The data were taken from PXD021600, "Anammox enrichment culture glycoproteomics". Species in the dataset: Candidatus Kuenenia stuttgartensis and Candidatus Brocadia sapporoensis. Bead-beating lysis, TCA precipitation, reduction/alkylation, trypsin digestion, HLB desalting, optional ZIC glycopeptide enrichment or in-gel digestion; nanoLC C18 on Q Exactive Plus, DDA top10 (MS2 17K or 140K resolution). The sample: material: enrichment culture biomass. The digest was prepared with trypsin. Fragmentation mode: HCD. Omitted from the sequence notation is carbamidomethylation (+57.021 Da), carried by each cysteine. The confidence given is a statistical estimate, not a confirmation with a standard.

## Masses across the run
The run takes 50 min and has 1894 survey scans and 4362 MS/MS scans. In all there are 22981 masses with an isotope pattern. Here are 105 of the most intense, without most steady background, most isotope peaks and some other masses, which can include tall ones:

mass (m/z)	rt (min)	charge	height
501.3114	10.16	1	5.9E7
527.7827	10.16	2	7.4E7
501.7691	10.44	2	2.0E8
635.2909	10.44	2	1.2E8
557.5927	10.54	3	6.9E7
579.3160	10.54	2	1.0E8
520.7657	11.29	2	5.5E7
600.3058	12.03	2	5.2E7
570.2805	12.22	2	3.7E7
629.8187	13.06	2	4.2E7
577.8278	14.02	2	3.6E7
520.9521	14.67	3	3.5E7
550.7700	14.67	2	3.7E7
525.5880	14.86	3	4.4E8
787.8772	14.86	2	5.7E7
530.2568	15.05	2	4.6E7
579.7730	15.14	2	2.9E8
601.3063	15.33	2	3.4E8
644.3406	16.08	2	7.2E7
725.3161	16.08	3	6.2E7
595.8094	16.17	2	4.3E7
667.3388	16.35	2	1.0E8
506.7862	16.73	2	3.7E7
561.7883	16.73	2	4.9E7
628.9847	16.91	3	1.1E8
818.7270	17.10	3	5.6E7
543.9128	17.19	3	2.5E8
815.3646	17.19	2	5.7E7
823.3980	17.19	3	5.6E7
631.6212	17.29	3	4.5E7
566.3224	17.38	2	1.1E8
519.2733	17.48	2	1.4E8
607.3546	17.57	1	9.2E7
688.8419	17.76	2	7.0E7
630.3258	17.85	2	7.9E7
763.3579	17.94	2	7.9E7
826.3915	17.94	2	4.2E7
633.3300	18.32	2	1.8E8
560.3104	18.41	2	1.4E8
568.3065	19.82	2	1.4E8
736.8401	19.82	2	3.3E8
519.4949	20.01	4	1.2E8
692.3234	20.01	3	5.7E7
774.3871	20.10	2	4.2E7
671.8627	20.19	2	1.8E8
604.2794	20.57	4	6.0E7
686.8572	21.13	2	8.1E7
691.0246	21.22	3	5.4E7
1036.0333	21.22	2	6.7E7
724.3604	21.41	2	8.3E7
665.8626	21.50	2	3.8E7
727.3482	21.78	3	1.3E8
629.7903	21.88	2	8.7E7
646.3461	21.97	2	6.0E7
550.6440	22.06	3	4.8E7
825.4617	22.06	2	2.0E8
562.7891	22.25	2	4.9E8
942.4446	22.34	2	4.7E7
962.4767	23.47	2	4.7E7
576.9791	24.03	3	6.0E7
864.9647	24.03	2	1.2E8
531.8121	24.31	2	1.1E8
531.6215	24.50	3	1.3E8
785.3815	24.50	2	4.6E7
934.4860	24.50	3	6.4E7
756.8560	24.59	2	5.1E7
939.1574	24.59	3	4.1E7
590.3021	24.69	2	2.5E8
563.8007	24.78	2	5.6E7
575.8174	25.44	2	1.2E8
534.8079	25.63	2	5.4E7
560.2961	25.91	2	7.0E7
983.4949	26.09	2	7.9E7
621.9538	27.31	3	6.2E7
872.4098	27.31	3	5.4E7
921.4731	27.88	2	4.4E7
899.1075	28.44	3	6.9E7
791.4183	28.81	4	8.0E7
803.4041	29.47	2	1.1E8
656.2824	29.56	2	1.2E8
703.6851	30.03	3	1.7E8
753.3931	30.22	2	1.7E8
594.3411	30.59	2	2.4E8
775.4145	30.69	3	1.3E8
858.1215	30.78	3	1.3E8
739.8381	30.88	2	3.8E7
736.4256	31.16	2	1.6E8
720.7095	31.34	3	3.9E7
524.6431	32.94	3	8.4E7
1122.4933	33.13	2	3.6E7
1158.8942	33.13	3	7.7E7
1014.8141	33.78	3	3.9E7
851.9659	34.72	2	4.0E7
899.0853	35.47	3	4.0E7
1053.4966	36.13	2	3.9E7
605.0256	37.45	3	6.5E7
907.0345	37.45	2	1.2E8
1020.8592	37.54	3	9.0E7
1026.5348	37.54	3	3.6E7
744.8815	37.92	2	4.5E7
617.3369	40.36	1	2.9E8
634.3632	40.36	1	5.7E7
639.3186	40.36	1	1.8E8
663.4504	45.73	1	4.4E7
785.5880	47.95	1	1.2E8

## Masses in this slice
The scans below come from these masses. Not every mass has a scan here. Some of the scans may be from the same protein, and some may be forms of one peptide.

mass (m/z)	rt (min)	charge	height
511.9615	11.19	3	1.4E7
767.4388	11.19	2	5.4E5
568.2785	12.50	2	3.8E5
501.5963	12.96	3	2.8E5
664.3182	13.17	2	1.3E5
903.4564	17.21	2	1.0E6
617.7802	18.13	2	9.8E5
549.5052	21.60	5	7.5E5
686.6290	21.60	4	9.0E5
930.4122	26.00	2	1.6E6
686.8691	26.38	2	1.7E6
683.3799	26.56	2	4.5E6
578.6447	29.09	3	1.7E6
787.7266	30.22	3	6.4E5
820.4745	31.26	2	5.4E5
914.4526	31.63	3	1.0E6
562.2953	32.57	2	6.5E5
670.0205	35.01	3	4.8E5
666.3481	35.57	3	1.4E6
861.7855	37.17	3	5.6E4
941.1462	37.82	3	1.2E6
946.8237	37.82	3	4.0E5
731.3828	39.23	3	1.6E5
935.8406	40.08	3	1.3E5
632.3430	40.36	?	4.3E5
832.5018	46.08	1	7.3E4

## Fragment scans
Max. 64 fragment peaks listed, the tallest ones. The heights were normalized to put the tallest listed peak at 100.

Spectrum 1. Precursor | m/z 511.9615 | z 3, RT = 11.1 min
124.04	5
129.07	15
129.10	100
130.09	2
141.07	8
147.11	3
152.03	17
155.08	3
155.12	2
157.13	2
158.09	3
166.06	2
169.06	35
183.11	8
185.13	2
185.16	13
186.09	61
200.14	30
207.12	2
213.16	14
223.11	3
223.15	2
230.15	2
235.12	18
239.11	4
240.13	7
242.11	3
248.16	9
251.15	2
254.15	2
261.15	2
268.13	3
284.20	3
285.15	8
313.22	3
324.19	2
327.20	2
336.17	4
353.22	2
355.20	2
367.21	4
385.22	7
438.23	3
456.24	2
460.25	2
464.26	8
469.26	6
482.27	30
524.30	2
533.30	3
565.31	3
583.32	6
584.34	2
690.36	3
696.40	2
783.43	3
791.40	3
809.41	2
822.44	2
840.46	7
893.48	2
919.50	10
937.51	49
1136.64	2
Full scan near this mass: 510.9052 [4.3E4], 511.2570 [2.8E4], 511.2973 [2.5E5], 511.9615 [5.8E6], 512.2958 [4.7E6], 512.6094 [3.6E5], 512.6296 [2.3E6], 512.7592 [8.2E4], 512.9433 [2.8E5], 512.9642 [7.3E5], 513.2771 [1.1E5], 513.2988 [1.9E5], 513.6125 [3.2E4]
Explained peaks:
147.11: y(1)
248.16: y(2)
385.22: y(3)
482.27: y(4)
583.32: y(5)
696.40: y(6)
783.43: y(7)
840.46: y(8)
937.51: y(9)
469.26: y(9)(2+)
533.30: y(10)(2+)
1136.64: y(11)
186.09: b(2)
285.15: b(3)
129.10: y(1)-H2O
130.09: y(1)-NH3
230.15: y(2)-H2O
367.21: y(3)-H2O
464.26: y(4)-H2O
565.31: y(5)-H2O
822.44: y(8)-H2O
919.50: y(9)-H2O
460.25: y(9)-H2O(2+)
524.30: y(10)-H2O(2+)
169.06: b(2)-NH3
268.13: b(3)-NH3
158.09: a(2)
155.08: internal-PG
157.13: internal-LA-CO
185.13: internal-LA
185.16: internal-VL-CO
200.14: internal-AK
207.12: internal-PH-CO
213.16: internal-VL
235.12: internal-PH
239.11: internal-HT
242.11: internal-PGS
284.20: internal-VLA
313.22: internal-LAK
336.17: internal-TPH
355.20: internal-PGSI
456.24: internal-PGSIT
ID: GQVLAKPGSITPHTK [confident]
From: Elongation factor Tu (tufA, Q1Q123, Kuenenia stuttgartiensis)

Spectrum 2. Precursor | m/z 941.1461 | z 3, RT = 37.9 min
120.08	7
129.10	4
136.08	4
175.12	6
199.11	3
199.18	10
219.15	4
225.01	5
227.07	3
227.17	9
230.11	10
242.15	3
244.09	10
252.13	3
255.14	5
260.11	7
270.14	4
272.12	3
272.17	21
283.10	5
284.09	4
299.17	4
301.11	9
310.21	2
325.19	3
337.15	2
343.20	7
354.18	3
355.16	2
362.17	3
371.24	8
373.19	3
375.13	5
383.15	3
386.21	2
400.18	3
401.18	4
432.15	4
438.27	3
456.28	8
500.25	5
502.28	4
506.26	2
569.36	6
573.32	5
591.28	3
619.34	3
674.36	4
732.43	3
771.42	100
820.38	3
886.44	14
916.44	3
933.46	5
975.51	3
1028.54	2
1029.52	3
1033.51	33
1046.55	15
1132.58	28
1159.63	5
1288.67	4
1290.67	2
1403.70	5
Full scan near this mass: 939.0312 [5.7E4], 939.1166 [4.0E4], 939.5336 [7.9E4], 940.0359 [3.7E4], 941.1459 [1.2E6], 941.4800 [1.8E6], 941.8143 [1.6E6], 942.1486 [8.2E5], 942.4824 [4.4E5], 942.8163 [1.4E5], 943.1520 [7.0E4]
Explained peaks:
175.12: y(1)
272.17: y(2)
371.24: y(3)
502.28: y(4)
573.32: y(5)
674.36: y(6)
771.42: y(7)
386.21: y(7)(2+)
886.44: y(8)
1033.51: y(9)
1132.58: y(10)
1288.67: y(12)
1403.70: y(13)
227.17: b(2)
456.28: b(4)
569.36: b(5)
732.43: b(6)
975.51: b(8)
1046.55: b(9)
1159.63: b(10)
1290.67: b(11)
255.14: y(2)-NH3
310.21: b(3)-H2O
438.27: b(4)-H2O
1028.54: b(9)-H2O
1029.52: b(9)-NH3
199.18: a(2)
199.11: internal-PT
230.11: internal-TQ
242.15: internal-QL
244.09: internal-EN
252.13: internal-PTA-H2O
260.11: internal-MQ
270.14: internal-PTA
272.12: internal-DGV
299.17: internal-NAL
301.11: internal-QDG
325.19: internal-ITQ-H2O
343.20: internal-ITQ
362.17: internal-VFD
373.19: internal-LMQ
375.13: internal-MQD
400.18: internal-QDGV
401.18: internal-PTAM
432.15: internal-MQDG
500.25: internal-PTAMV
506.26: internal-TQLY
120.08: imm(F)
136.08: imm(Y)
ID: IITQLYENALMQDGVVFDPTAMVPR [confident]
From: Chaperone protein HtpG (HtpG, Q1PZN3, Kuenenia stuttgartiensis)

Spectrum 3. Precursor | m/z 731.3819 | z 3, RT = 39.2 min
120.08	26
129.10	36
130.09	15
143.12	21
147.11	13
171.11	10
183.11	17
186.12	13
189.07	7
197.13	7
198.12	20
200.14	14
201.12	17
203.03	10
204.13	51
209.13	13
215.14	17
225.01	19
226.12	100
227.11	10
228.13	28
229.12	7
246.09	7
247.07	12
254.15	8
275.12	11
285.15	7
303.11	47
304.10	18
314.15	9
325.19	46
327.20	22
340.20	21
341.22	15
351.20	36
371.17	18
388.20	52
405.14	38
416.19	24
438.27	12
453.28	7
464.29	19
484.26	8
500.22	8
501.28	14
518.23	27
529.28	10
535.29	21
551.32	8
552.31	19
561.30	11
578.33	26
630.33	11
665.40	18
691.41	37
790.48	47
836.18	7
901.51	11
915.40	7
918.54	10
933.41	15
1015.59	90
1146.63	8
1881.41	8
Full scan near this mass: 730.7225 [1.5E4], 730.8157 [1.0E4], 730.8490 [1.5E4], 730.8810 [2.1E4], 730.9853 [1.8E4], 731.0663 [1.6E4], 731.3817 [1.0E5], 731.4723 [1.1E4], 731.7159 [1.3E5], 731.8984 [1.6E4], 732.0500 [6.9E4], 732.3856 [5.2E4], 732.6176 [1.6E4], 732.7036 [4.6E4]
Explained peaks:
147.11: y(1)
204.13: y(2)
351.20: y(3)
464.29: y(4)
578.33: y(5)
691.41: y(6)
790.48: y(7)
918.54: y(8)
1015.59: y(9)
1146.63: y(10)
246.09: b(3)
303.11: b(4)
416.19: b(5)
529.28: b(6)
630.33: b(7)
933.41: b(10)
129.10: y(1)-H2O
130.09: y(1)-NH3
186.12: y(2)-H2O
561.30: y(5)-NH3
901.51: y(8)-NH3
915.40: b(10)-H2O
275.12: a(4)
388.20: a(5)
501.28: a(6)
304.10: internal-GMD
325.19: internal-PQV
327.20: internal-VLN
341.22: internal-QVL
405.14: internal-TGMD
438.27: internal-PQVL
552.31: internal-PQVLN
665.40: internal-PQVLNL
120.08: imm(F)
ID: GGMGIITGMDIMPQVLNLFGK [confident]
From: 2,3-bisphosphoglycerate-independent phosphoglycerate mutase 1 (apgM1, Q1Q1J1, Kuenenia stuttgartiensis)

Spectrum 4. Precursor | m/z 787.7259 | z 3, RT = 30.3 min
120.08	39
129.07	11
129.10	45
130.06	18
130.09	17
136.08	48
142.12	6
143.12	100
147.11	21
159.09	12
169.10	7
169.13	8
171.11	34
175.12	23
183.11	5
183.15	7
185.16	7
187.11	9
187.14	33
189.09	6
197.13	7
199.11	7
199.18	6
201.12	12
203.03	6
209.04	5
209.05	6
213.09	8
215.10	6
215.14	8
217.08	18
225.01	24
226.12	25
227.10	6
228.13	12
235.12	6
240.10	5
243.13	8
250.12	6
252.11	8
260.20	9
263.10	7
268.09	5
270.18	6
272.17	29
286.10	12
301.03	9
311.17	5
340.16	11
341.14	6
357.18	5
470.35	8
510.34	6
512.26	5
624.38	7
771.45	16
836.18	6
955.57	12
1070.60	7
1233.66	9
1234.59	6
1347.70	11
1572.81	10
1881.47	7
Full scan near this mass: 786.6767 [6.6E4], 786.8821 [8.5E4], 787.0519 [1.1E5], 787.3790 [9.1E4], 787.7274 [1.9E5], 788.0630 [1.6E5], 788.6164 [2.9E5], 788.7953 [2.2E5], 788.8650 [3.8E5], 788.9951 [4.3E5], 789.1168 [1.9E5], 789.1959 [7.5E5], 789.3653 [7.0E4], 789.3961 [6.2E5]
Explained peaks:
147.11: y(1)
260.20: y(2)
187.14: y(3)(2+)
510.34: y(4)
624.38: y(5)
771.45: y(6)
955.57: y(8)
1070.60: y(9)
1233.66: y(10)
1347.70: y(11)
1572.81: y(13)
171.11: b(2)
270.18: b(3)
129.10: y(1)-H2O
130.09: y(1)-NH3
143.12: a(2)
187.11: internal-VD-CO
189.09: internal-TS
199.11: internal-EP-CO
215.10: internal-VD
217.08: internal-DT
226.12: internal-PQ
227.10: internal-EP
252.11: internal-NH
340.16: internal-PQN
512.26: internal-IFNH
120.08: imm(F)
136.08: imm(Y)
ID: GIVDTSSEPQNYDAIFNHLLK [confident]
From: Chaperone protein HtpG (HtpG, Q1PZN3, Kuenenia stuttgartiensis)

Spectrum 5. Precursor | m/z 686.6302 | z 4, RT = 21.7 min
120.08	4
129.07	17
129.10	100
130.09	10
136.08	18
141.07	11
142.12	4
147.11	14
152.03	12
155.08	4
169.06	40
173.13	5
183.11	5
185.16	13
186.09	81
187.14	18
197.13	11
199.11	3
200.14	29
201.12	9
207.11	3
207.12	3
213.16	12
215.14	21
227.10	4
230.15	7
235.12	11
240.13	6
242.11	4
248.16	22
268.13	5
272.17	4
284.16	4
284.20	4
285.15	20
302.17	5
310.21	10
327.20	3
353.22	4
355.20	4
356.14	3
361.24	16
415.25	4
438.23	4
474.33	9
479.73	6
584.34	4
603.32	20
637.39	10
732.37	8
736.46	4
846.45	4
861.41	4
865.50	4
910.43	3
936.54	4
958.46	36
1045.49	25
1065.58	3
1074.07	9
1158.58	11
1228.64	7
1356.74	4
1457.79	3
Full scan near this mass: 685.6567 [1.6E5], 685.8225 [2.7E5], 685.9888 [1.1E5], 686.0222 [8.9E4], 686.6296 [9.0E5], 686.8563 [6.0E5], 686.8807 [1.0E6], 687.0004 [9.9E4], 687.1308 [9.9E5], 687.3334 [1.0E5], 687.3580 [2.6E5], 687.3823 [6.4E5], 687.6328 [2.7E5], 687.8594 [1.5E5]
Against scan 1, the neutral mass is about 1209.63 Da heavier. Shared peaks include that scan's b(2), b(3), y(1) and y(2). Shifted by that mass, divided by the ion's charge: scan 1's y(9)(2+) to 1074.07 (y(19)(2+) here).
Explained peaks:
147.11: y(1)
248.16: y(2)
361.24: y(3)
474.33: y(4)
637.39: y(5)
736.46: y(6)
865.50: y(7)
936.54: y(8)
1065.58: y(9)
1228.64: y(10)
1356.74: y(11)
1457.79: y(12)
846.45: y(14)(2+)
1074.07: y(19)(2+)
186.09: b(2)
285.15: b(3)
603.32: b(17)(3+)
129.10: y(1)-H2O
130.09: y(1)-NH3
230.15: y(2)-H2O
169.06: b(2)-NH3
268.13: b(3)-NH3
155.08: internal-PG
173.13: internal-SI-CO
183.11: internal-SI-H2O
185.16: internal-VL-CO
199.11: internal-TP
200.14: internal-AK
201.12: internal-SI
207.12: internal-PH-CO
213.16: internal-VL
235.12: internal-PH
242.11: internal-PGS
284.16: internal-SIT-H2O
284.20: internal-VLA
302.17: internal-SIT
355.20: internal-PGSI
136.08: imm(Y)
ID: GQVLAKPGSITPHTKYEAEVYILTK [confident]
From: Elongation factor Tu (tufA, Q1Q123, Kuenenia stuttgartiensis)
Likely co-fragmented peptide: ITISPEEPFSPR (2+), giving b(2) 215.14, y(2) 272.17, b(4) 415.25, y(6) 732.37, y(7) 861.41, y(8) 958.46, y(9) 1045.49, y(10) 1158.58

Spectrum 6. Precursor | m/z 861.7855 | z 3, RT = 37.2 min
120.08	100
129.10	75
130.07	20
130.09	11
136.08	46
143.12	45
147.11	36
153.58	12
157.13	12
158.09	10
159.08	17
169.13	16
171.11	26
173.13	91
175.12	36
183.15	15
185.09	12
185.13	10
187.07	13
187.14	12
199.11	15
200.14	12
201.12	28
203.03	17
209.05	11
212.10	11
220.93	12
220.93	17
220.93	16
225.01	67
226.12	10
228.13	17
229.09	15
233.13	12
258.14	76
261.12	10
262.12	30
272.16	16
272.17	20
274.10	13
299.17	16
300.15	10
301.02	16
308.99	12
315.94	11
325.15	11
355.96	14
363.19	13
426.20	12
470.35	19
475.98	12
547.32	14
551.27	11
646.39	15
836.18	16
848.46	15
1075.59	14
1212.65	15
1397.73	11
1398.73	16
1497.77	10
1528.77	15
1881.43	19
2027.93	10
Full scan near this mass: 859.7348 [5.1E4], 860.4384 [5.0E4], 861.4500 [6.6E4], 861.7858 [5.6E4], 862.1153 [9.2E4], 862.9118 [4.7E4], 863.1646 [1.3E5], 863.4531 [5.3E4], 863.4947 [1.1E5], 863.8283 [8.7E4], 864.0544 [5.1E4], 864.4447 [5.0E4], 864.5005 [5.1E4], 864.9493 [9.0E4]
Explained peaks: none
ID: no confident match

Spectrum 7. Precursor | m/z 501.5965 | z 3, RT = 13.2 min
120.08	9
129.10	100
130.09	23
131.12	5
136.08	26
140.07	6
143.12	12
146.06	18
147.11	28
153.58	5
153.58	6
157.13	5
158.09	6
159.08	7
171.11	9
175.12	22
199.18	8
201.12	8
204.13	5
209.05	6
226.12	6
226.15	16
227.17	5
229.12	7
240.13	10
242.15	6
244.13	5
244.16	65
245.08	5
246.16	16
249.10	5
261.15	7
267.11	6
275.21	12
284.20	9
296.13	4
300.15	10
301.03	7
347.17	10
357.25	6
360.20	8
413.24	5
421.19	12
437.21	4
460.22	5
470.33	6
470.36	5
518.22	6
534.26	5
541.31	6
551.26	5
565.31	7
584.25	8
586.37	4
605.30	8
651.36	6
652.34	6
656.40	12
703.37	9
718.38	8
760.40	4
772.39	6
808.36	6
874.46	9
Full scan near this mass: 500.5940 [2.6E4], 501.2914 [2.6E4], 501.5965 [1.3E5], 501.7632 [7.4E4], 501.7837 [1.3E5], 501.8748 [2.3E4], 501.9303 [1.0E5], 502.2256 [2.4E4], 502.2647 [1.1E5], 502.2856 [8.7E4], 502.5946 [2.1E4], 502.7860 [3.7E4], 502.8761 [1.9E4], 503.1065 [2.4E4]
Explained peaks:
147.11: y(1)
261.15: y(2)
421.19: y(3)
584.25: y(4)
565.31: b(5)
129.10: y(1)-H2O
130.09: y(1)-NH3
244.13: y(2)-NH3
808.36: y(6)-NH3
136.08: imm(Y)
ID: KLEHGIQLYCNK [probable]
From: Chaperone protein HtpG (HtpG, Q1PZN3, Kuenenia stuttgartiensis)

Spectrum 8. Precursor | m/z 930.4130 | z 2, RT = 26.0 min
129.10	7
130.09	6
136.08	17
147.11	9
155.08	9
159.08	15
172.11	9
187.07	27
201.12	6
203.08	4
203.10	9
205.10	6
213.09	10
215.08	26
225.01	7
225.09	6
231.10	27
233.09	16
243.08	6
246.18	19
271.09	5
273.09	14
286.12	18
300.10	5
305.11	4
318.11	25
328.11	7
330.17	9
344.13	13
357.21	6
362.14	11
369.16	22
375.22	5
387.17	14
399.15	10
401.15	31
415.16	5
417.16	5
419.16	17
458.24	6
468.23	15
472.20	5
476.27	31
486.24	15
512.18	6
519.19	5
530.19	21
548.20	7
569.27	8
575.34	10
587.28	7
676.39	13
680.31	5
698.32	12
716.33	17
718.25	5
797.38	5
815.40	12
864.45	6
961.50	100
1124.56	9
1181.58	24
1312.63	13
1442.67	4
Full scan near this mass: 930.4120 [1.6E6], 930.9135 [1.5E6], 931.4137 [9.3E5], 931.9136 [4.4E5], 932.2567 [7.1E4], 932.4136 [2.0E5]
Explained peaks:
147.11: y(1)
246.18: y(2)
375.22: y(3)
476.27: y(4)
575.34: y(5)
676.39: y(6)
864.45: y(8)
961.50: y(9)
1124.56: y(10)
1181.58: y(11)
1312.63: y(12)
187.07: b(2)
318.11: b(3)
419.16: b(4)
548.20: b(5)
129.10: y(1)-H2O
130.09: y(1)-NH3
357.21: y(3)-H2O
300.10: b(3)-H2O
401.15: b(4)-H2O
530.19: b(5)-H2O
718.25: b(7)-H2O
159.08: a(2)
155.08: internal-PG
201.12: internal-TV
203.08: internal-AM
203.10: internal-TE-CO
205.10: internal-MT-CO
213.09: internal-TE-H2O
215.08: internal-MT-H2O
231.10: internal-TE
233.09: internal-MT
286.12: internal-PGM
330.17: internal-VTE
344.13: internal-MTE-H2O
362.14: internal-MTE
387.17: internal-PGMT
486.24: internal-PGMTV
587.28: internal-PGMTVT
136.08: imm(Y)
ID: DAMTEMGYPGMTVTEVK [confident]
From: Regulatory protein P-II for glutamine synthetase (nrp, Q1PX08, Kuenenia stuttgartiensis)

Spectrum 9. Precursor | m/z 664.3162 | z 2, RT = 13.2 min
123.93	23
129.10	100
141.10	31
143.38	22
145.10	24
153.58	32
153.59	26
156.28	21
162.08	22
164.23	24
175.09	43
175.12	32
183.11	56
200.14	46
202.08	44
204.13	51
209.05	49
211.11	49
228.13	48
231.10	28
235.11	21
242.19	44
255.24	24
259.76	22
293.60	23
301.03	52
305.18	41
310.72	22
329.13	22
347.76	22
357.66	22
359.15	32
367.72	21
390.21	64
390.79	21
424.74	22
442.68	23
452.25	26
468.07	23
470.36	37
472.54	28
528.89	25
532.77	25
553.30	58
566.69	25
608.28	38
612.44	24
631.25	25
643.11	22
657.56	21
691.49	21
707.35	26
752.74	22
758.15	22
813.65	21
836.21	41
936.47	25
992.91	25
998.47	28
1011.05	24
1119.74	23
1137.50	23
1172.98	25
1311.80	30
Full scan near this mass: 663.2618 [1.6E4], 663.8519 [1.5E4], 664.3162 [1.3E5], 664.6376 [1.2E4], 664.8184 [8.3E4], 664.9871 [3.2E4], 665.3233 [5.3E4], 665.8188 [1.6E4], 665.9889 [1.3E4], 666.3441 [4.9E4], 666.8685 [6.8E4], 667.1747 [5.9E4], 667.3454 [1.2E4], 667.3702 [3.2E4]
Explained peaks:
204.13: y(2)
305.18: y(3)
452.25: y(4)
553.30: y(5)
228.13: b(2)
129.10: y(1)-H2O
211.11: b(2)-NH3
200.14: a(2)
ID: INSSQNMTFTGK [probable]
From: Cytochrome c-type biogenesis protein DsbD, protein-disulfide reductase (dsbD, A0A6G7GRW7, Kuenenia stuttgartiensis)

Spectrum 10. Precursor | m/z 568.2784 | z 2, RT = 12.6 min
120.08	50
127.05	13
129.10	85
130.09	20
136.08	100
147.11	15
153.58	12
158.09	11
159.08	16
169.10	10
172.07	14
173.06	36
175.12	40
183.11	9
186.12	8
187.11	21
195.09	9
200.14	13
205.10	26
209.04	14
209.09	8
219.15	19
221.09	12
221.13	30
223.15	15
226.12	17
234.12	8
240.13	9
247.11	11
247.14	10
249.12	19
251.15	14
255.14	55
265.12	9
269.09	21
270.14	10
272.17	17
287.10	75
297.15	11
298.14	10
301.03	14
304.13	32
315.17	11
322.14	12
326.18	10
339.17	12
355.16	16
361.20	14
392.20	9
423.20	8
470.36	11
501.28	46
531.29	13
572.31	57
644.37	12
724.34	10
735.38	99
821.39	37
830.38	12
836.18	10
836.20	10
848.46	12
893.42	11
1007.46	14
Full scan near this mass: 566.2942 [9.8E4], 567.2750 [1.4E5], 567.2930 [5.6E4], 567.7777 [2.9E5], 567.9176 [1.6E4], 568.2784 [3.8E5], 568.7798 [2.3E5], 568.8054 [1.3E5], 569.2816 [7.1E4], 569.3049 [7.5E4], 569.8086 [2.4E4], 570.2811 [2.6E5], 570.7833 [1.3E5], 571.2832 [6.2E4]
Explained peaks:
175.12: y(1)
361.20: y(2)
724.34: y(5)
821.39: y(6)
1007.46: y(8)
186.12: b(2)
315.17: b(3)
158.09: y(1)-NH3
169.10: b(2)-NH3
297.15: b(3)-H2O
298.14: b(3)-NH3
136.08: imm(Y)
ID: KGEPAYEWR [confident]
From: Chaperone protein HtpG (HtpG, Q1PZN3, Kuenenia stuttgartiensis)

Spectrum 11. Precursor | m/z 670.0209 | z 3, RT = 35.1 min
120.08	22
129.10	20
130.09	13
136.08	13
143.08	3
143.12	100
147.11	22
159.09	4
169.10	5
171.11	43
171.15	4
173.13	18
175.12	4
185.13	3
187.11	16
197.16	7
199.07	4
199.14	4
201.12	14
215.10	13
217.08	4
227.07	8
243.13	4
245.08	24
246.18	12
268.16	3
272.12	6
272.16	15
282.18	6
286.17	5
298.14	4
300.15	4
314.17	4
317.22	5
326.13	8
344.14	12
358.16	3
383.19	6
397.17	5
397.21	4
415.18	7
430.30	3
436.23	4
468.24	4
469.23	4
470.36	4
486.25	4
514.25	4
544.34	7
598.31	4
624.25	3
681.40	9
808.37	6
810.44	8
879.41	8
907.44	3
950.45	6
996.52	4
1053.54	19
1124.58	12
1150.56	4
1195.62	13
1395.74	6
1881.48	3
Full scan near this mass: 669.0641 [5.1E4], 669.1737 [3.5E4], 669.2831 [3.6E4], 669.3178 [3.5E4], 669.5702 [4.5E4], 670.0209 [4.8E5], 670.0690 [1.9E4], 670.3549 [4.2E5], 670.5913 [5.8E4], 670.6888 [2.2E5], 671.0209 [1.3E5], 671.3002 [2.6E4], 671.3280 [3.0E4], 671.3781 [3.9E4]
Explained peaks:
147.11: y(1)
246.18: y(2)
317.22: y(3)
430.30: y(4)
544.34: y(5)
681.40: y(6)
810.44: y(7)
996.52: y(8)
1053.54: y(9)
1124.58: y(10)
1195.62: y(11)
598.31: y(11)(2+)
1395.74: y(13)
171.11: b(2)
300.15: b(3)
415.18: b(4)
514.25: b(5)
129.10: y(1)-H2O
130.09: y(1)-NH3
397.17: b(4)-H2O
143.12: a(2)
272.16: a(3)
486.25: a(5)
143.08: internal-AA
169.10: internal-VS-H2O
171.15: internal-VV-CO
173.13: internal-SI-CO
185.13: internal-IA
187.11: internal-VS
199.14: internal-VV
201.12: internal-SI
215.10: internal-DV
217.08: internal-ED-CO
227.07: internal-ED-H2O
243.13: internal-LE
245.08: internal-ED
268.16: internal-VVS-H2O
286.17: internal-VVS
314.17: internal-DVV
326.13: internal-EDV-H2O
344.14: internal-EDV
358.16: internal-LED
436.23: internal-HNLA
159.09: imm(W)
ID: GLEDVVSIAAGWEHNLAVK [confident]
From: RCC1-like domain-containing protein (KsCSTR_43190, Q1PX59, Kuenenia stuttgartiensis)

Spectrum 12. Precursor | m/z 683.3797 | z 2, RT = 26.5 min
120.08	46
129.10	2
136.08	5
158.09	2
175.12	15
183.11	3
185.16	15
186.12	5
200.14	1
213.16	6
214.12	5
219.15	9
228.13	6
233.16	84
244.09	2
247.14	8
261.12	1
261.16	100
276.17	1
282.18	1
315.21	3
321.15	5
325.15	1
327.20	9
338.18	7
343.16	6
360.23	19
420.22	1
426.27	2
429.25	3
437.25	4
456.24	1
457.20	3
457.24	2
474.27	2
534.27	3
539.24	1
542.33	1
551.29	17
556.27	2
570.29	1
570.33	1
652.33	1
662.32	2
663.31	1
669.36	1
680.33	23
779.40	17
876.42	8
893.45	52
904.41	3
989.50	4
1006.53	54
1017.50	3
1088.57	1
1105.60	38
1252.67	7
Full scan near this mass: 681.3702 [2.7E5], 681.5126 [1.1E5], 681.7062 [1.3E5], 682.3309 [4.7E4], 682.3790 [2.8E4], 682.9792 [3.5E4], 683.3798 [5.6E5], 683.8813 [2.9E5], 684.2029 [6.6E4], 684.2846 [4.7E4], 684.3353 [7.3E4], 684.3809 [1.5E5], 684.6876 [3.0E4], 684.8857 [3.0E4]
Explained peaks:
175.12: y(1)
338.18: y(2)
437.25: y(3)
551.29: y(4)
680.33: y(5)
779.40: y(6)
893.45: y(7)
1006.53: y(8)
1105.60: y(9)
1252.67: y(10)
261.16: b(2)
360.23: b(3)
158.09: y(1)-NH3
321.15: y(2)-NH3
420.22: y(3)-NH3
534.27: y(4)-NH3
662.32: y(5)-H2O
663.31: y(5)-NH3
876.42: y(7)-NH3
989.50: y(8)-NH3
1088.57: y(9)-NH3
570.33: b(5)-NH3
233.16: a(2)
185.16: internal-VI-CO
186.12: internal-NV-CO
200.14: internal-IN-CO
213.16: internal-VI
214.12: internal-NV
219.15: internal-FV-CO
228.13: internal-IN
244.09: internal-EN
247.14: internal-FV
325.15: internal-NVE-H2O
327.20: internal-VIN
343.16: internal-NVE
426.27: internal-VINV
456.24: internal-INVE
457.20: internal-NVEN
474.27: internal-FVIN
120.08: imm(F)
136.08: imm(Y)
ID: IFVINVENVYR [confident]
From: Regulatory protein P-II for glutamine synthetase (nrp, Q1PX08, Kuenenia stuttgartiensis)

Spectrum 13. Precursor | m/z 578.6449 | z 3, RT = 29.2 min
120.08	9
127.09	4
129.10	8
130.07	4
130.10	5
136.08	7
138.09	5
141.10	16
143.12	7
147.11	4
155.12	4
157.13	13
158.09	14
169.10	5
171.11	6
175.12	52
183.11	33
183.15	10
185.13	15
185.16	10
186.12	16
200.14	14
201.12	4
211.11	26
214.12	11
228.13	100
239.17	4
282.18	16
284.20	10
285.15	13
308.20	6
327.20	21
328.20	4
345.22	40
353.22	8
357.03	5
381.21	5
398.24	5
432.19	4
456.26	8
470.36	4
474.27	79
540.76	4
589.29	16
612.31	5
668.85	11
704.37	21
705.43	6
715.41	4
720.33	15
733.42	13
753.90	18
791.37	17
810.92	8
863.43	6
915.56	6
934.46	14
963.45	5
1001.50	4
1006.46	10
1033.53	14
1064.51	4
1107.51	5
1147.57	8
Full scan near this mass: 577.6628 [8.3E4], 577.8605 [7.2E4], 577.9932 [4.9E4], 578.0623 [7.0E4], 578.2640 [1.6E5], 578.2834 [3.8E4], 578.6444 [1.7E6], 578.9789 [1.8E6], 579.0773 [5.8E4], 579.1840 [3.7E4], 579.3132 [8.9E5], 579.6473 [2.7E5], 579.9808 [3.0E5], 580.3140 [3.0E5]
Explained peaks: none
ID: unknown

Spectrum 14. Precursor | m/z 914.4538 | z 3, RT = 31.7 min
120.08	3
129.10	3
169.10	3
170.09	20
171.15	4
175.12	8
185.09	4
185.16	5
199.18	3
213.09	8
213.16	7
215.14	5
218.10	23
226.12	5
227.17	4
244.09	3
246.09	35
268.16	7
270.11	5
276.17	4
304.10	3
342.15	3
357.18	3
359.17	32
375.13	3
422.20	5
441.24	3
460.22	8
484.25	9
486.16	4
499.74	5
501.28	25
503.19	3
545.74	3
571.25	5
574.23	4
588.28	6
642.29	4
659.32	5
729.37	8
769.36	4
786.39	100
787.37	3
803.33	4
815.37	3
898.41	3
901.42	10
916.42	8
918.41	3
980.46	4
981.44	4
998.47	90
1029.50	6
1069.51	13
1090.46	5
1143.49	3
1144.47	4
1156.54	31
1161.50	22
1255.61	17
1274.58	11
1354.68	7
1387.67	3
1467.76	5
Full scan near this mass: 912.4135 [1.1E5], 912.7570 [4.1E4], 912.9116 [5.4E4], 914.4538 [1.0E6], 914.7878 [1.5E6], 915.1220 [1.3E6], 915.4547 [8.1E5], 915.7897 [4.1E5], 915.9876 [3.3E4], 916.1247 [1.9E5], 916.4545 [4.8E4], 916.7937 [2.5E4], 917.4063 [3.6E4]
Explained peaks:
175.12: y(1)
276.17: y(2)
501.28: y(4)
729.37: y(6)
786.39: y(7)
901.42: y(8)
998.47: y(9)
499.74: y(9)(2+)
1069.51: y(10)
1156.54: y(11)
1255.61: y(12)
1354.68: y(13)
1467.76: y(14)
246.09: b(2)
359.17: b(3)
460.22: b(4)
588.28: b(6)
659.32: b(7)
787.37: b(8)
918.41: b(9)
1090.46: b(11)
1161.50: b(12)
1274.58: b(13)
1387.67: b(14)
484.25: y(4)-NH3
980.46: y(9)-H2O
981.44: y(9)-NH3
342.15: b(3)-NH3
571.25: b(6)-NH3
642.29: b(7)-NH3
769.36: b(8)-H2O
1143.49: b(12)-H2O
1144.47: b(12)-NH3
218.10: a(2)
169.10: internal-AP
185.09: internal-PD-CO
185.16: internal-LV-CO
199.18: internal-IL-CO
213.09: internal-PD
213.16: internal-LV
215.14: internal-IT
226.12: internal-PQ
227.17: internal-IL
244.09: internal-DGA
270.11: internal-PDG
304.10: internal-MDG
357.18: internal-DGAI
375.13: internal-QMD
ID: NMITGAAQMDGAILVVSAPDGPMPQTR [confident]
From: Elongation factor Tu (tufA, Q1Q123, Kuenenia stuttgartiensis)

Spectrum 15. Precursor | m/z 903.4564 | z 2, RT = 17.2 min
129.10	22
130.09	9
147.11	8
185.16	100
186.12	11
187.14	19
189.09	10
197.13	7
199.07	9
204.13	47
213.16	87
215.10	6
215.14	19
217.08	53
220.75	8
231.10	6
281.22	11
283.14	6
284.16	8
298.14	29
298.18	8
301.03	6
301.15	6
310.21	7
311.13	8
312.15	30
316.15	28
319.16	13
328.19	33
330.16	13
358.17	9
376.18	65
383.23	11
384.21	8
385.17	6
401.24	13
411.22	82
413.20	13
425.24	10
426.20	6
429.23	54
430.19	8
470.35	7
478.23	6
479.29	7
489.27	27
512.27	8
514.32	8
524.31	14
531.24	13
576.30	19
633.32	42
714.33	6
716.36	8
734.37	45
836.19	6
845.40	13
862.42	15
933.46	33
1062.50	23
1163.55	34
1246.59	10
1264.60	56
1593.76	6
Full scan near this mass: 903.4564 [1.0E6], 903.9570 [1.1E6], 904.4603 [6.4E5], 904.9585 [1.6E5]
Explained peaks:
147.11: y(1)
204.13: y(2)
319.16: y(3)
376.18: y(4)
489.27: y(5)
576.30: y(6)
633.32: y(7)
734.37: y(8)
862.42: y(9)
933.46: y(10)
1062.50: y(11)
1163.55: y(12)
1264.60: y(13)
1593.76: y(16)
213.16: b(2)
328.19: b(3)
429.23: b(4)
129.10: y(1)-H2O
130.09: y(1)-NH3
186.12: y(2)-H2O
301.15: y(3)-H2O
358.17: y(4)-H2O
716.36: y(8)-H2O
845.40: y(9)-NH3
1246.59: y(13)-H2O
411.22: b(4)-H2O
524.31: b(5)-H2O
185.16: a(2)
401.24: a(4)
187.14: internal-TI-CO
189.09: internal-DT-CO
197.13: internal-TI-H2O
199.07: internal-DT-H2O
215.10: internal-VD
215.14: internal-TI
217.08: internal-DT
231.10: internal-TE
298.14: internal-VDT-H2O
312.15: internal-DTI-H2O
316.15: internal-VDT
330.16: internal-DTI
430.19: internal-TEAQ
ID: IVDTITTEAQTGSIGDGK [confident]
From: Regulatory protein P-II for glutamine synthetase (nrp, Q1PX08, Kuenenia stuttgartiensis)

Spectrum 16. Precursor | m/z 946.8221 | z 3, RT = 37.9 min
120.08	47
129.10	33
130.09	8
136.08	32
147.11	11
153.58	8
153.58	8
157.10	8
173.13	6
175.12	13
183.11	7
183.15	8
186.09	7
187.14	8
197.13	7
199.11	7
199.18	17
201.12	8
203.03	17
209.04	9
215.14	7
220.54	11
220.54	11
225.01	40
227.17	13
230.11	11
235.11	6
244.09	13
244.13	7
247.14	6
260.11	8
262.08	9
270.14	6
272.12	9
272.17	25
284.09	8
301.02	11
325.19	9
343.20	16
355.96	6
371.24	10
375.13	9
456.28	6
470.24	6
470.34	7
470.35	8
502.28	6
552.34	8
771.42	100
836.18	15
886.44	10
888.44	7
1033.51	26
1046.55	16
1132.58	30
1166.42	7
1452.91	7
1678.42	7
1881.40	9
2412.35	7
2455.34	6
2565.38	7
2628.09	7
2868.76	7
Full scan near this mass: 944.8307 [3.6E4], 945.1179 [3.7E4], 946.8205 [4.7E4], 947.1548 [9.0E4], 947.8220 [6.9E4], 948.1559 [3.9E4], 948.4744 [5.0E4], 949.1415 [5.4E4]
Explained peaks:
175.12: y(1)
272.17: y(2)
371.24: y(3)
502.28: y(4)
771.42: y(7)
886.44: y(8)
1033.51: y(9)
1132.58: y(10)
227.17: b(2)
456.28: b(4)
1046.55: b(9)
552.34: b(5)-NH3
199.18: a(2)
129.10: internal-GV-CO
157.10: internal-GV
186.09: internal-NA
187.14: internal-IT-CO
197.13: internal-VP
199.11: internal-PT
215.14: internal-IT
230.11: internal-TQ
244.09: internal-EN
247.14: internal-VF
270.14: internal-PTA
272.12: internal-DGV
325.19: internal-ITQ-H2O
343.20: internal-ITQ
120.08: imm(F)
136.08: imm(Y)
ID: IITQLYENALM[Oxidation]QDGVVFDPTAMVPR with an M+1 precursor [probable]
From: Chaperone protein HtpG (HtpG, Q1PZN3, Kuenenia stuttgartiensis)

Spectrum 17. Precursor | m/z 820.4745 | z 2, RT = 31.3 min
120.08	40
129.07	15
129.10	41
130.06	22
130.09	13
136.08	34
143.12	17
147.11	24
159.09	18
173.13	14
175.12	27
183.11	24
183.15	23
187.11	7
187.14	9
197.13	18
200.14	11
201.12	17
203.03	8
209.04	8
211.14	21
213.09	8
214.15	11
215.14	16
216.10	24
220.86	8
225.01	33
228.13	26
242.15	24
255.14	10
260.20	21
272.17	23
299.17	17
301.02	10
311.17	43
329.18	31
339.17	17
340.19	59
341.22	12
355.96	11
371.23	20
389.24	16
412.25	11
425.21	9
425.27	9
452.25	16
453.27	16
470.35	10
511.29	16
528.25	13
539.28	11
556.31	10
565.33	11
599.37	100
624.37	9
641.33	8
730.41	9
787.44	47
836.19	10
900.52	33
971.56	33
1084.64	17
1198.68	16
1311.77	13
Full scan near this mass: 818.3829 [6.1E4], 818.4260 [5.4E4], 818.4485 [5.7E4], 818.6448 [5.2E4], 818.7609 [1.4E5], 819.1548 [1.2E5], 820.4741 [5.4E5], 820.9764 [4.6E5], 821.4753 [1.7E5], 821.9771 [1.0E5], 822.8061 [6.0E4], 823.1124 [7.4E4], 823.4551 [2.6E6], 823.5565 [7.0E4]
Explained peaks:
147.11: y(1)
260.20: y(2)
389.24: y(3)
599.37: y(5)
730.41: y(6)
787.44: y(7)
900.52: y(8)
971.56: y(9)
1084.64: y(10)
1198.68: y(11)
1311.77: y(12)
201.12: b(2)
329.18: b(3)
556.31: b(5)
129.10: y(1)-H2O
130.09: y(1)-NH3
371.23: y(3)-H2O
183.11: b(2)-H2O
311.17: b(3)-H2O
539.28: b(5)-NH3
173.13: a(2)
183.15: internal-PL-CO
200.14: internal-LN-CO
211.14: internal-PL
214.15: internal-QL-CO
216.10: internal-SQ
228.13: internal-LN
242.15: internal-QL
299.17: internal-NLA
340.19: internal-PLE
341.22: internal-LNL
412.25: internal-LNLA
453.27: internal-PLEI
ID: LSQLNLAIGMPLEIK [confident]
From: DNA-directed RNA polymerase subunit alpha (rpoA, Q1Q168, Kuenenia stuttgartiensis)

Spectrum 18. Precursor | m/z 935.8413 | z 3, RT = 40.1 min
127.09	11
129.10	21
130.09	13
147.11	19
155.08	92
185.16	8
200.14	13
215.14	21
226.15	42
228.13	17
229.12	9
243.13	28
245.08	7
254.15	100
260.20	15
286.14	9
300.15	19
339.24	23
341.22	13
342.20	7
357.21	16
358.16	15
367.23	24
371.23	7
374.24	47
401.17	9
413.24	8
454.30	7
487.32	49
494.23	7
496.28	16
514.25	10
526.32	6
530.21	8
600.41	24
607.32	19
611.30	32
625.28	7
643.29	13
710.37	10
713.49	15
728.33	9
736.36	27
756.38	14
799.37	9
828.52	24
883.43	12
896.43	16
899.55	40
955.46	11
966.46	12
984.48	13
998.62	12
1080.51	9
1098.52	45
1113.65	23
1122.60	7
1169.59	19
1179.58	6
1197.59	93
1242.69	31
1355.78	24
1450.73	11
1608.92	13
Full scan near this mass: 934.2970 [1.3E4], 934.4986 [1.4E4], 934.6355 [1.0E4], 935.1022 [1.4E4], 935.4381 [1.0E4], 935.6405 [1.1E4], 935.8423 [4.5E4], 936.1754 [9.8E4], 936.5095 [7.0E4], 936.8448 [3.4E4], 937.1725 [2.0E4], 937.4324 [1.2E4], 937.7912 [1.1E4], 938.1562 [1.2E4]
Explained peaks:
147.11: y(1)
260.20: y(2)
374.24: y(3)
487.32: y(4)
600.41: y(5)
713.49: y(6)
828.52: y(7)
899.55: y(8)
998.62: y(9)
1113.65: y(10)
1242.69: y(11)
1355.78: y(12)
1608.92: y(15)
243.13: b(2)
300.15: b(3)
607.32: b(6)
736.36: b(7)
883.43: b(8)
984.48: b(9)
1098.52: b(10)
1197.59: b(11)
1450.73: b(14)
129.10: y(1)-H2O
130.09: y(1)-NH3
357.21: y(3)-NH3
966.46: b(9)-H2O
1080.51: b(10)-H2O
1179.58: b(11)-H2O
215.14: a(2)
1169.59: a(11)
127.09: internal-PG-CO
155.08: internal-PG
200.14: internal-LN-CO
228.13: internal-LN
229.12: internal-DI
245.08: internal-ED
254.15: internal-VPG
286.14: internal-EGV
341.22: internal-ILN
342.20: internal-VIE
358.16: internal-IED
367.23: internal-PGVI
401.17: internal-DVAD
413.24: internal-ADII
454.30: internal-IILN
496.28: internal-PGVIE
611.30: internal-PGVIED
ID: IEGVAHEFTNVPGVIEDVADIILNIK [confident]
From: DNA-directed RNA polymerase subunit alpha (rpoA, Q1Q168, Kuenenia stuttgartiensis)

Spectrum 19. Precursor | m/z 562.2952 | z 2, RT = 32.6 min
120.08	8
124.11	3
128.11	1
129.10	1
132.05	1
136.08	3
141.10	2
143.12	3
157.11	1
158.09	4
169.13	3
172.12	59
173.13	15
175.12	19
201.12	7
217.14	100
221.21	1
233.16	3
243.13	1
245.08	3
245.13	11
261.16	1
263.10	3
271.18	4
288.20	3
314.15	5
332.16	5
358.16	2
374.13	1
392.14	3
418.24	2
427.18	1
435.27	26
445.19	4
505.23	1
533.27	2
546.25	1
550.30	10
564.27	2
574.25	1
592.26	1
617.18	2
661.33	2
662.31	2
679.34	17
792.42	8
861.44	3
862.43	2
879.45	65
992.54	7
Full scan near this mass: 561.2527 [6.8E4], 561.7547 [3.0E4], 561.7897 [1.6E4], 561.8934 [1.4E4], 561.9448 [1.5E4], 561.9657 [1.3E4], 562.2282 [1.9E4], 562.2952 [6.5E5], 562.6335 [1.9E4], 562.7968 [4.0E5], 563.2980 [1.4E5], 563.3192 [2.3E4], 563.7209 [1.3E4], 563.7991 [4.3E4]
Explained peaks:
175.12: y(1)
288.20: y(2)
435.27: y(3)
550.30: y(4)
679.34: y(5)
792.42: y(6)
879.45: y(7)
992.54: y(8)
245.13: b(2)
332.16: b(3)
157.11: y(1)-H2O
158.09: y(1)-NH3
271.18: y(2)-NH3
418.24: y(3)-NH3
533.27: y(4)-NH3
661.33: y(5)-H2O
662.31: y(5)-NH3
861.44: y(7)-H2O
862.43: y(7)-NH3
314.15: b(3)-H2O
217.14: a(2)
173.13: internal-IS-CO
201.12: internal-IS
233.16: internal-FL-CO
243.13: internal-IE
245.08: internal-ED
261.16: internal-FL
263.10: internal-DF
358.16: internal-IED
374.13: internal-EDF-H2O
392.14: internal-EDF
445.19: internal-SIED
505.23: internal-IEDF
120.08: imm(F)
ID: MISIEDFLR [confident]
From: Methionine--tRNA ligase (metS, Q1Q1P8, Kuenenia stuttgartiensis)

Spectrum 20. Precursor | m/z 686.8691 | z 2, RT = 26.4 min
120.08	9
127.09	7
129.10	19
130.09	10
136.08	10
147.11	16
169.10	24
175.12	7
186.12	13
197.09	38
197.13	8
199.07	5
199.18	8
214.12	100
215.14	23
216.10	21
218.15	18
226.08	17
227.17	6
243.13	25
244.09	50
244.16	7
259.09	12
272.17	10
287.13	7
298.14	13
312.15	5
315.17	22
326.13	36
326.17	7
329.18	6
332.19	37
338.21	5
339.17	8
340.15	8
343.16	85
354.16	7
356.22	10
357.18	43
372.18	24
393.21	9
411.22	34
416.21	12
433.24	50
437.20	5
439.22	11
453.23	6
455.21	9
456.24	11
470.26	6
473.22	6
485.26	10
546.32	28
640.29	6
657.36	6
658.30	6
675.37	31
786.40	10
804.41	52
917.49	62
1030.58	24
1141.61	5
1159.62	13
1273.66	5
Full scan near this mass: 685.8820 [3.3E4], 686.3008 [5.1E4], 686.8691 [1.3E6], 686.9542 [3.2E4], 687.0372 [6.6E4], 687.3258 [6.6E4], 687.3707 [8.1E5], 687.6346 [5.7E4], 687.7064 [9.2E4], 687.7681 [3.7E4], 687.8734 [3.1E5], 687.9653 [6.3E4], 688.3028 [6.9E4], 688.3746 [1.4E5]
Explained peaks:
147.11: y(1)
218.15: y(2)
332.19: y(3)
433.24: y(4)
546.32: y(5)
675.37: y(6)
804.41: y(7)
917.49: y(8)
1030.58: y(9)
1159.62: y(10)
1273.66: y(11)
214.12: b(2)
343.16: b(3)
456.24: b(4)
129.10: y(1)-H2O
130.09: y(1)-NH3
416.21: y(4)-NH3
657.36: y(6)-H2O
329.18: y(6)-H2O(2+)
786.40: y(7)-H2O
1141.61: y(10)-H2O
197.09: b(2)-NH3
326.13: b(3)-NH3
439.22: b(4)-NH3
186.12: a(2)
315.17: a(3)
197.13: internal-LT-H2O
199.18: internal-LL-CO
215.14: internal-LT
216.10: internal-TN
226.08: internal-NE-H2O
227.17: internal-LL
243.13: internal-EL
244.09: internal-NE
259.09: internal-EE
287.13: internal-TNA
338.21: internal-ELL-H2O
339.17: internal-NEL-H2O
354.16: internal-LEE-H2O
356.22: internal-ELL
357.18: internal-NEL
372.18: internal-LEE
470.26: internal-NELL
473.22: internal-EELT
485.26: internal-ELLE
ID: VNELLEELTNAK [confident]
From: Chaperone protein HtpG (HtpG, Q1PZN3, Kuenenia stuttgartiensis)

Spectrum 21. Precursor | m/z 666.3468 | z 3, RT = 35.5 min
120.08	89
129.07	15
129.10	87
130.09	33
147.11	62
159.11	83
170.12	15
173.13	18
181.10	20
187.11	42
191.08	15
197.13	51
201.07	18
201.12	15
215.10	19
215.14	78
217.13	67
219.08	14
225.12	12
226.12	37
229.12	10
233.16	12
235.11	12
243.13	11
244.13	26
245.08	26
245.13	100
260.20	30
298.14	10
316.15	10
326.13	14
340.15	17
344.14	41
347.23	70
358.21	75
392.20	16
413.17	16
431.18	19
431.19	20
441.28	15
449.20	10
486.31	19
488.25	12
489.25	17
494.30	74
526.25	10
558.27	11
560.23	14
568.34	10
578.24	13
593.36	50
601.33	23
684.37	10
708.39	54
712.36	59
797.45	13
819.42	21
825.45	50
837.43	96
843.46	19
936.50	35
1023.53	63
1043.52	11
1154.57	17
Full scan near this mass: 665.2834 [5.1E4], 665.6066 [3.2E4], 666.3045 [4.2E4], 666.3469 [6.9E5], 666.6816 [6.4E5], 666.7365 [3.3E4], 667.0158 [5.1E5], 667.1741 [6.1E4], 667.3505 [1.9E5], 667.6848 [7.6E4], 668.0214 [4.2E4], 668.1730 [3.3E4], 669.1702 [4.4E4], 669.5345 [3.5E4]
Explained peaks:
147.11: y(1)
260.20: y(2)
347.23: y(3)
494.30: y(4)
593.36: y(5)
708.39: y(6)
837.43: y(7)
936.50: y(8)
1023.53: y(9)
1154.57: y(10)
243.13: b(2)
843.46: b(7)
129.10: y(1)-H2O
130.09: y(1)-NH3
819.42: y(7)-H2O
225.12: b(2)-H2O
340.15: b(3)-H2O
712.36: b(6)-H2O
825.45: b(7)-H2O
1043.52: b(9)-H2O
215.14: a(2)
159.11: internal-SV-CO
173.13: internal-SI-CO
187.11: internal-SV
191.08: internal-MS-CO
201.07: internal-MS-H2O
201.12: internal-SI
215.10: internal-DV
217.13: internal-PF-CO
219.08: internal-MS
229.12: internal-ID
235.11: internal-FS
244.13: internal-DK
245.08: internal-ED
245.13: internal-PF
298.14: internal-SVE-H2O
316.15: internal-SVE
326.13: internal-VED-H2O
344.14: internal-VED
358.21: internal-PFL
431.18: internal-SVED
449.20: internal-DVFS
486.31: internal-KPFL
488.25: internal-DKPF
489.25: internal-PFLM
120.08: imm(F)
ID: EIDKPFLMSVEDVFSIK [confident]
From: Elongation factor Tu (tufA, Q1Q123, Kuenenia stuttgartiensis)

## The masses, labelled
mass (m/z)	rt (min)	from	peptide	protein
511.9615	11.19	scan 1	GQVLAKPGSITPHTK	tufA
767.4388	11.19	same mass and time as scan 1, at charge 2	GQVLAKPGSITPHTK	tufA
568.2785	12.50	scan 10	KGEPAYEWR	HtpG
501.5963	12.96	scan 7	KLEHGIQLYCNK	HtpG
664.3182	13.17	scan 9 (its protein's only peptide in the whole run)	INSSQNMTFTGK	dsbD (rests on one peptide)
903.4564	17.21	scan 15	IVDTITTEAQTGSIGDGK	nrp
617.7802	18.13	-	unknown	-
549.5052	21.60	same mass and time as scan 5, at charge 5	GQVLAKPGSITPHTKYEAEVYILTK	tufA
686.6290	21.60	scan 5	GQVLAKPGSITPHTKYEAEVYILTK	tufA
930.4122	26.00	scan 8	DAMTEMGYPGMTVTEVK	nrp
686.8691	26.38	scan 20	VNELLEELTNAK	HtpG
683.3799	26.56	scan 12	IFVINVENVYR	nrp
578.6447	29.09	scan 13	unknown	-
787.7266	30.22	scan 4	GIVDTSSEPQNYDAIFNHLLK	HtpG
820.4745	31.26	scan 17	LSQLNLAIGMPLEIK	rpoA
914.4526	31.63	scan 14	NMITGAAQMDGAILVVSAPDGPMPQTR	tufA
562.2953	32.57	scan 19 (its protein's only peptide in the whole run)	MISIEDFLR	metS (rests on one peptide)
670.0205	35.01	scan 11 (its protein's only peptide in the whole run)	GLEDVVSIAAGWEHNLAVK	RCC1-like domain-containing protein (Q1PX59) (rests on one peptide)
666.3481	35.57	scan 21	EIDKPFLMSVEDVFSIK	tufA
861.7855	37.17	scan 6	unknown	-
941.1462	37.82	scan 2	IITQLYENALMQDGVVFDPTAMVPR	HtpG
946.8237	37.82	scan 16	IITQLYENALM[Oxidation]QDGVVFDPTAMVPR with an M+1 precursor	HtpG
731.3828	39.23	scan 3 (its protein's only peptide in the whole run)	GGMGIITGMDIMPQVLNLFGK	apgM1 (rests on one peptide)
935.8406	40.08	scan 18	IEGVAHEFTNVPGVIEDVADIILNIK	rpoA
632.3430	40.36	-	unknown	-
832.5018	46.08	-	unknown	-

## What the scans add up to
- Scans 1, 5, 14 and 21: 4 peptides of Elongation factor Tu (tufA, Q1Q123, Kuenenia stuttgartiensis). These scans cover residues 91-117, 211-227 and 296-320 of its 400 residues.
- Scans 2, 4, 7, 10, 16 and 20: 5 peptides of Chaperone protein HtpG (HtpG, Q1PZN3, Kuenenia stuttgartiensis). These scans cover residues 150-158, 283-294, 488-508 and 591-627 of its 636 residues.
- Scans 8, 12 and 15: 3 peptides of Regulatory protein P-II for glutamine synthetase (nrp, Q1PX08, Kuenenia stuttgartiensis). These scans cover residues 18-34 and 73-101 of its 112 residues.
- Scans 17 and 18: 2 peptides of DNA-directed RNA polymerase subunit alpha (rpoA, Q1Q168, Kuenenia stuttgartiensis). These scans cover residues 63-88 and 317-331 of its 338 residues.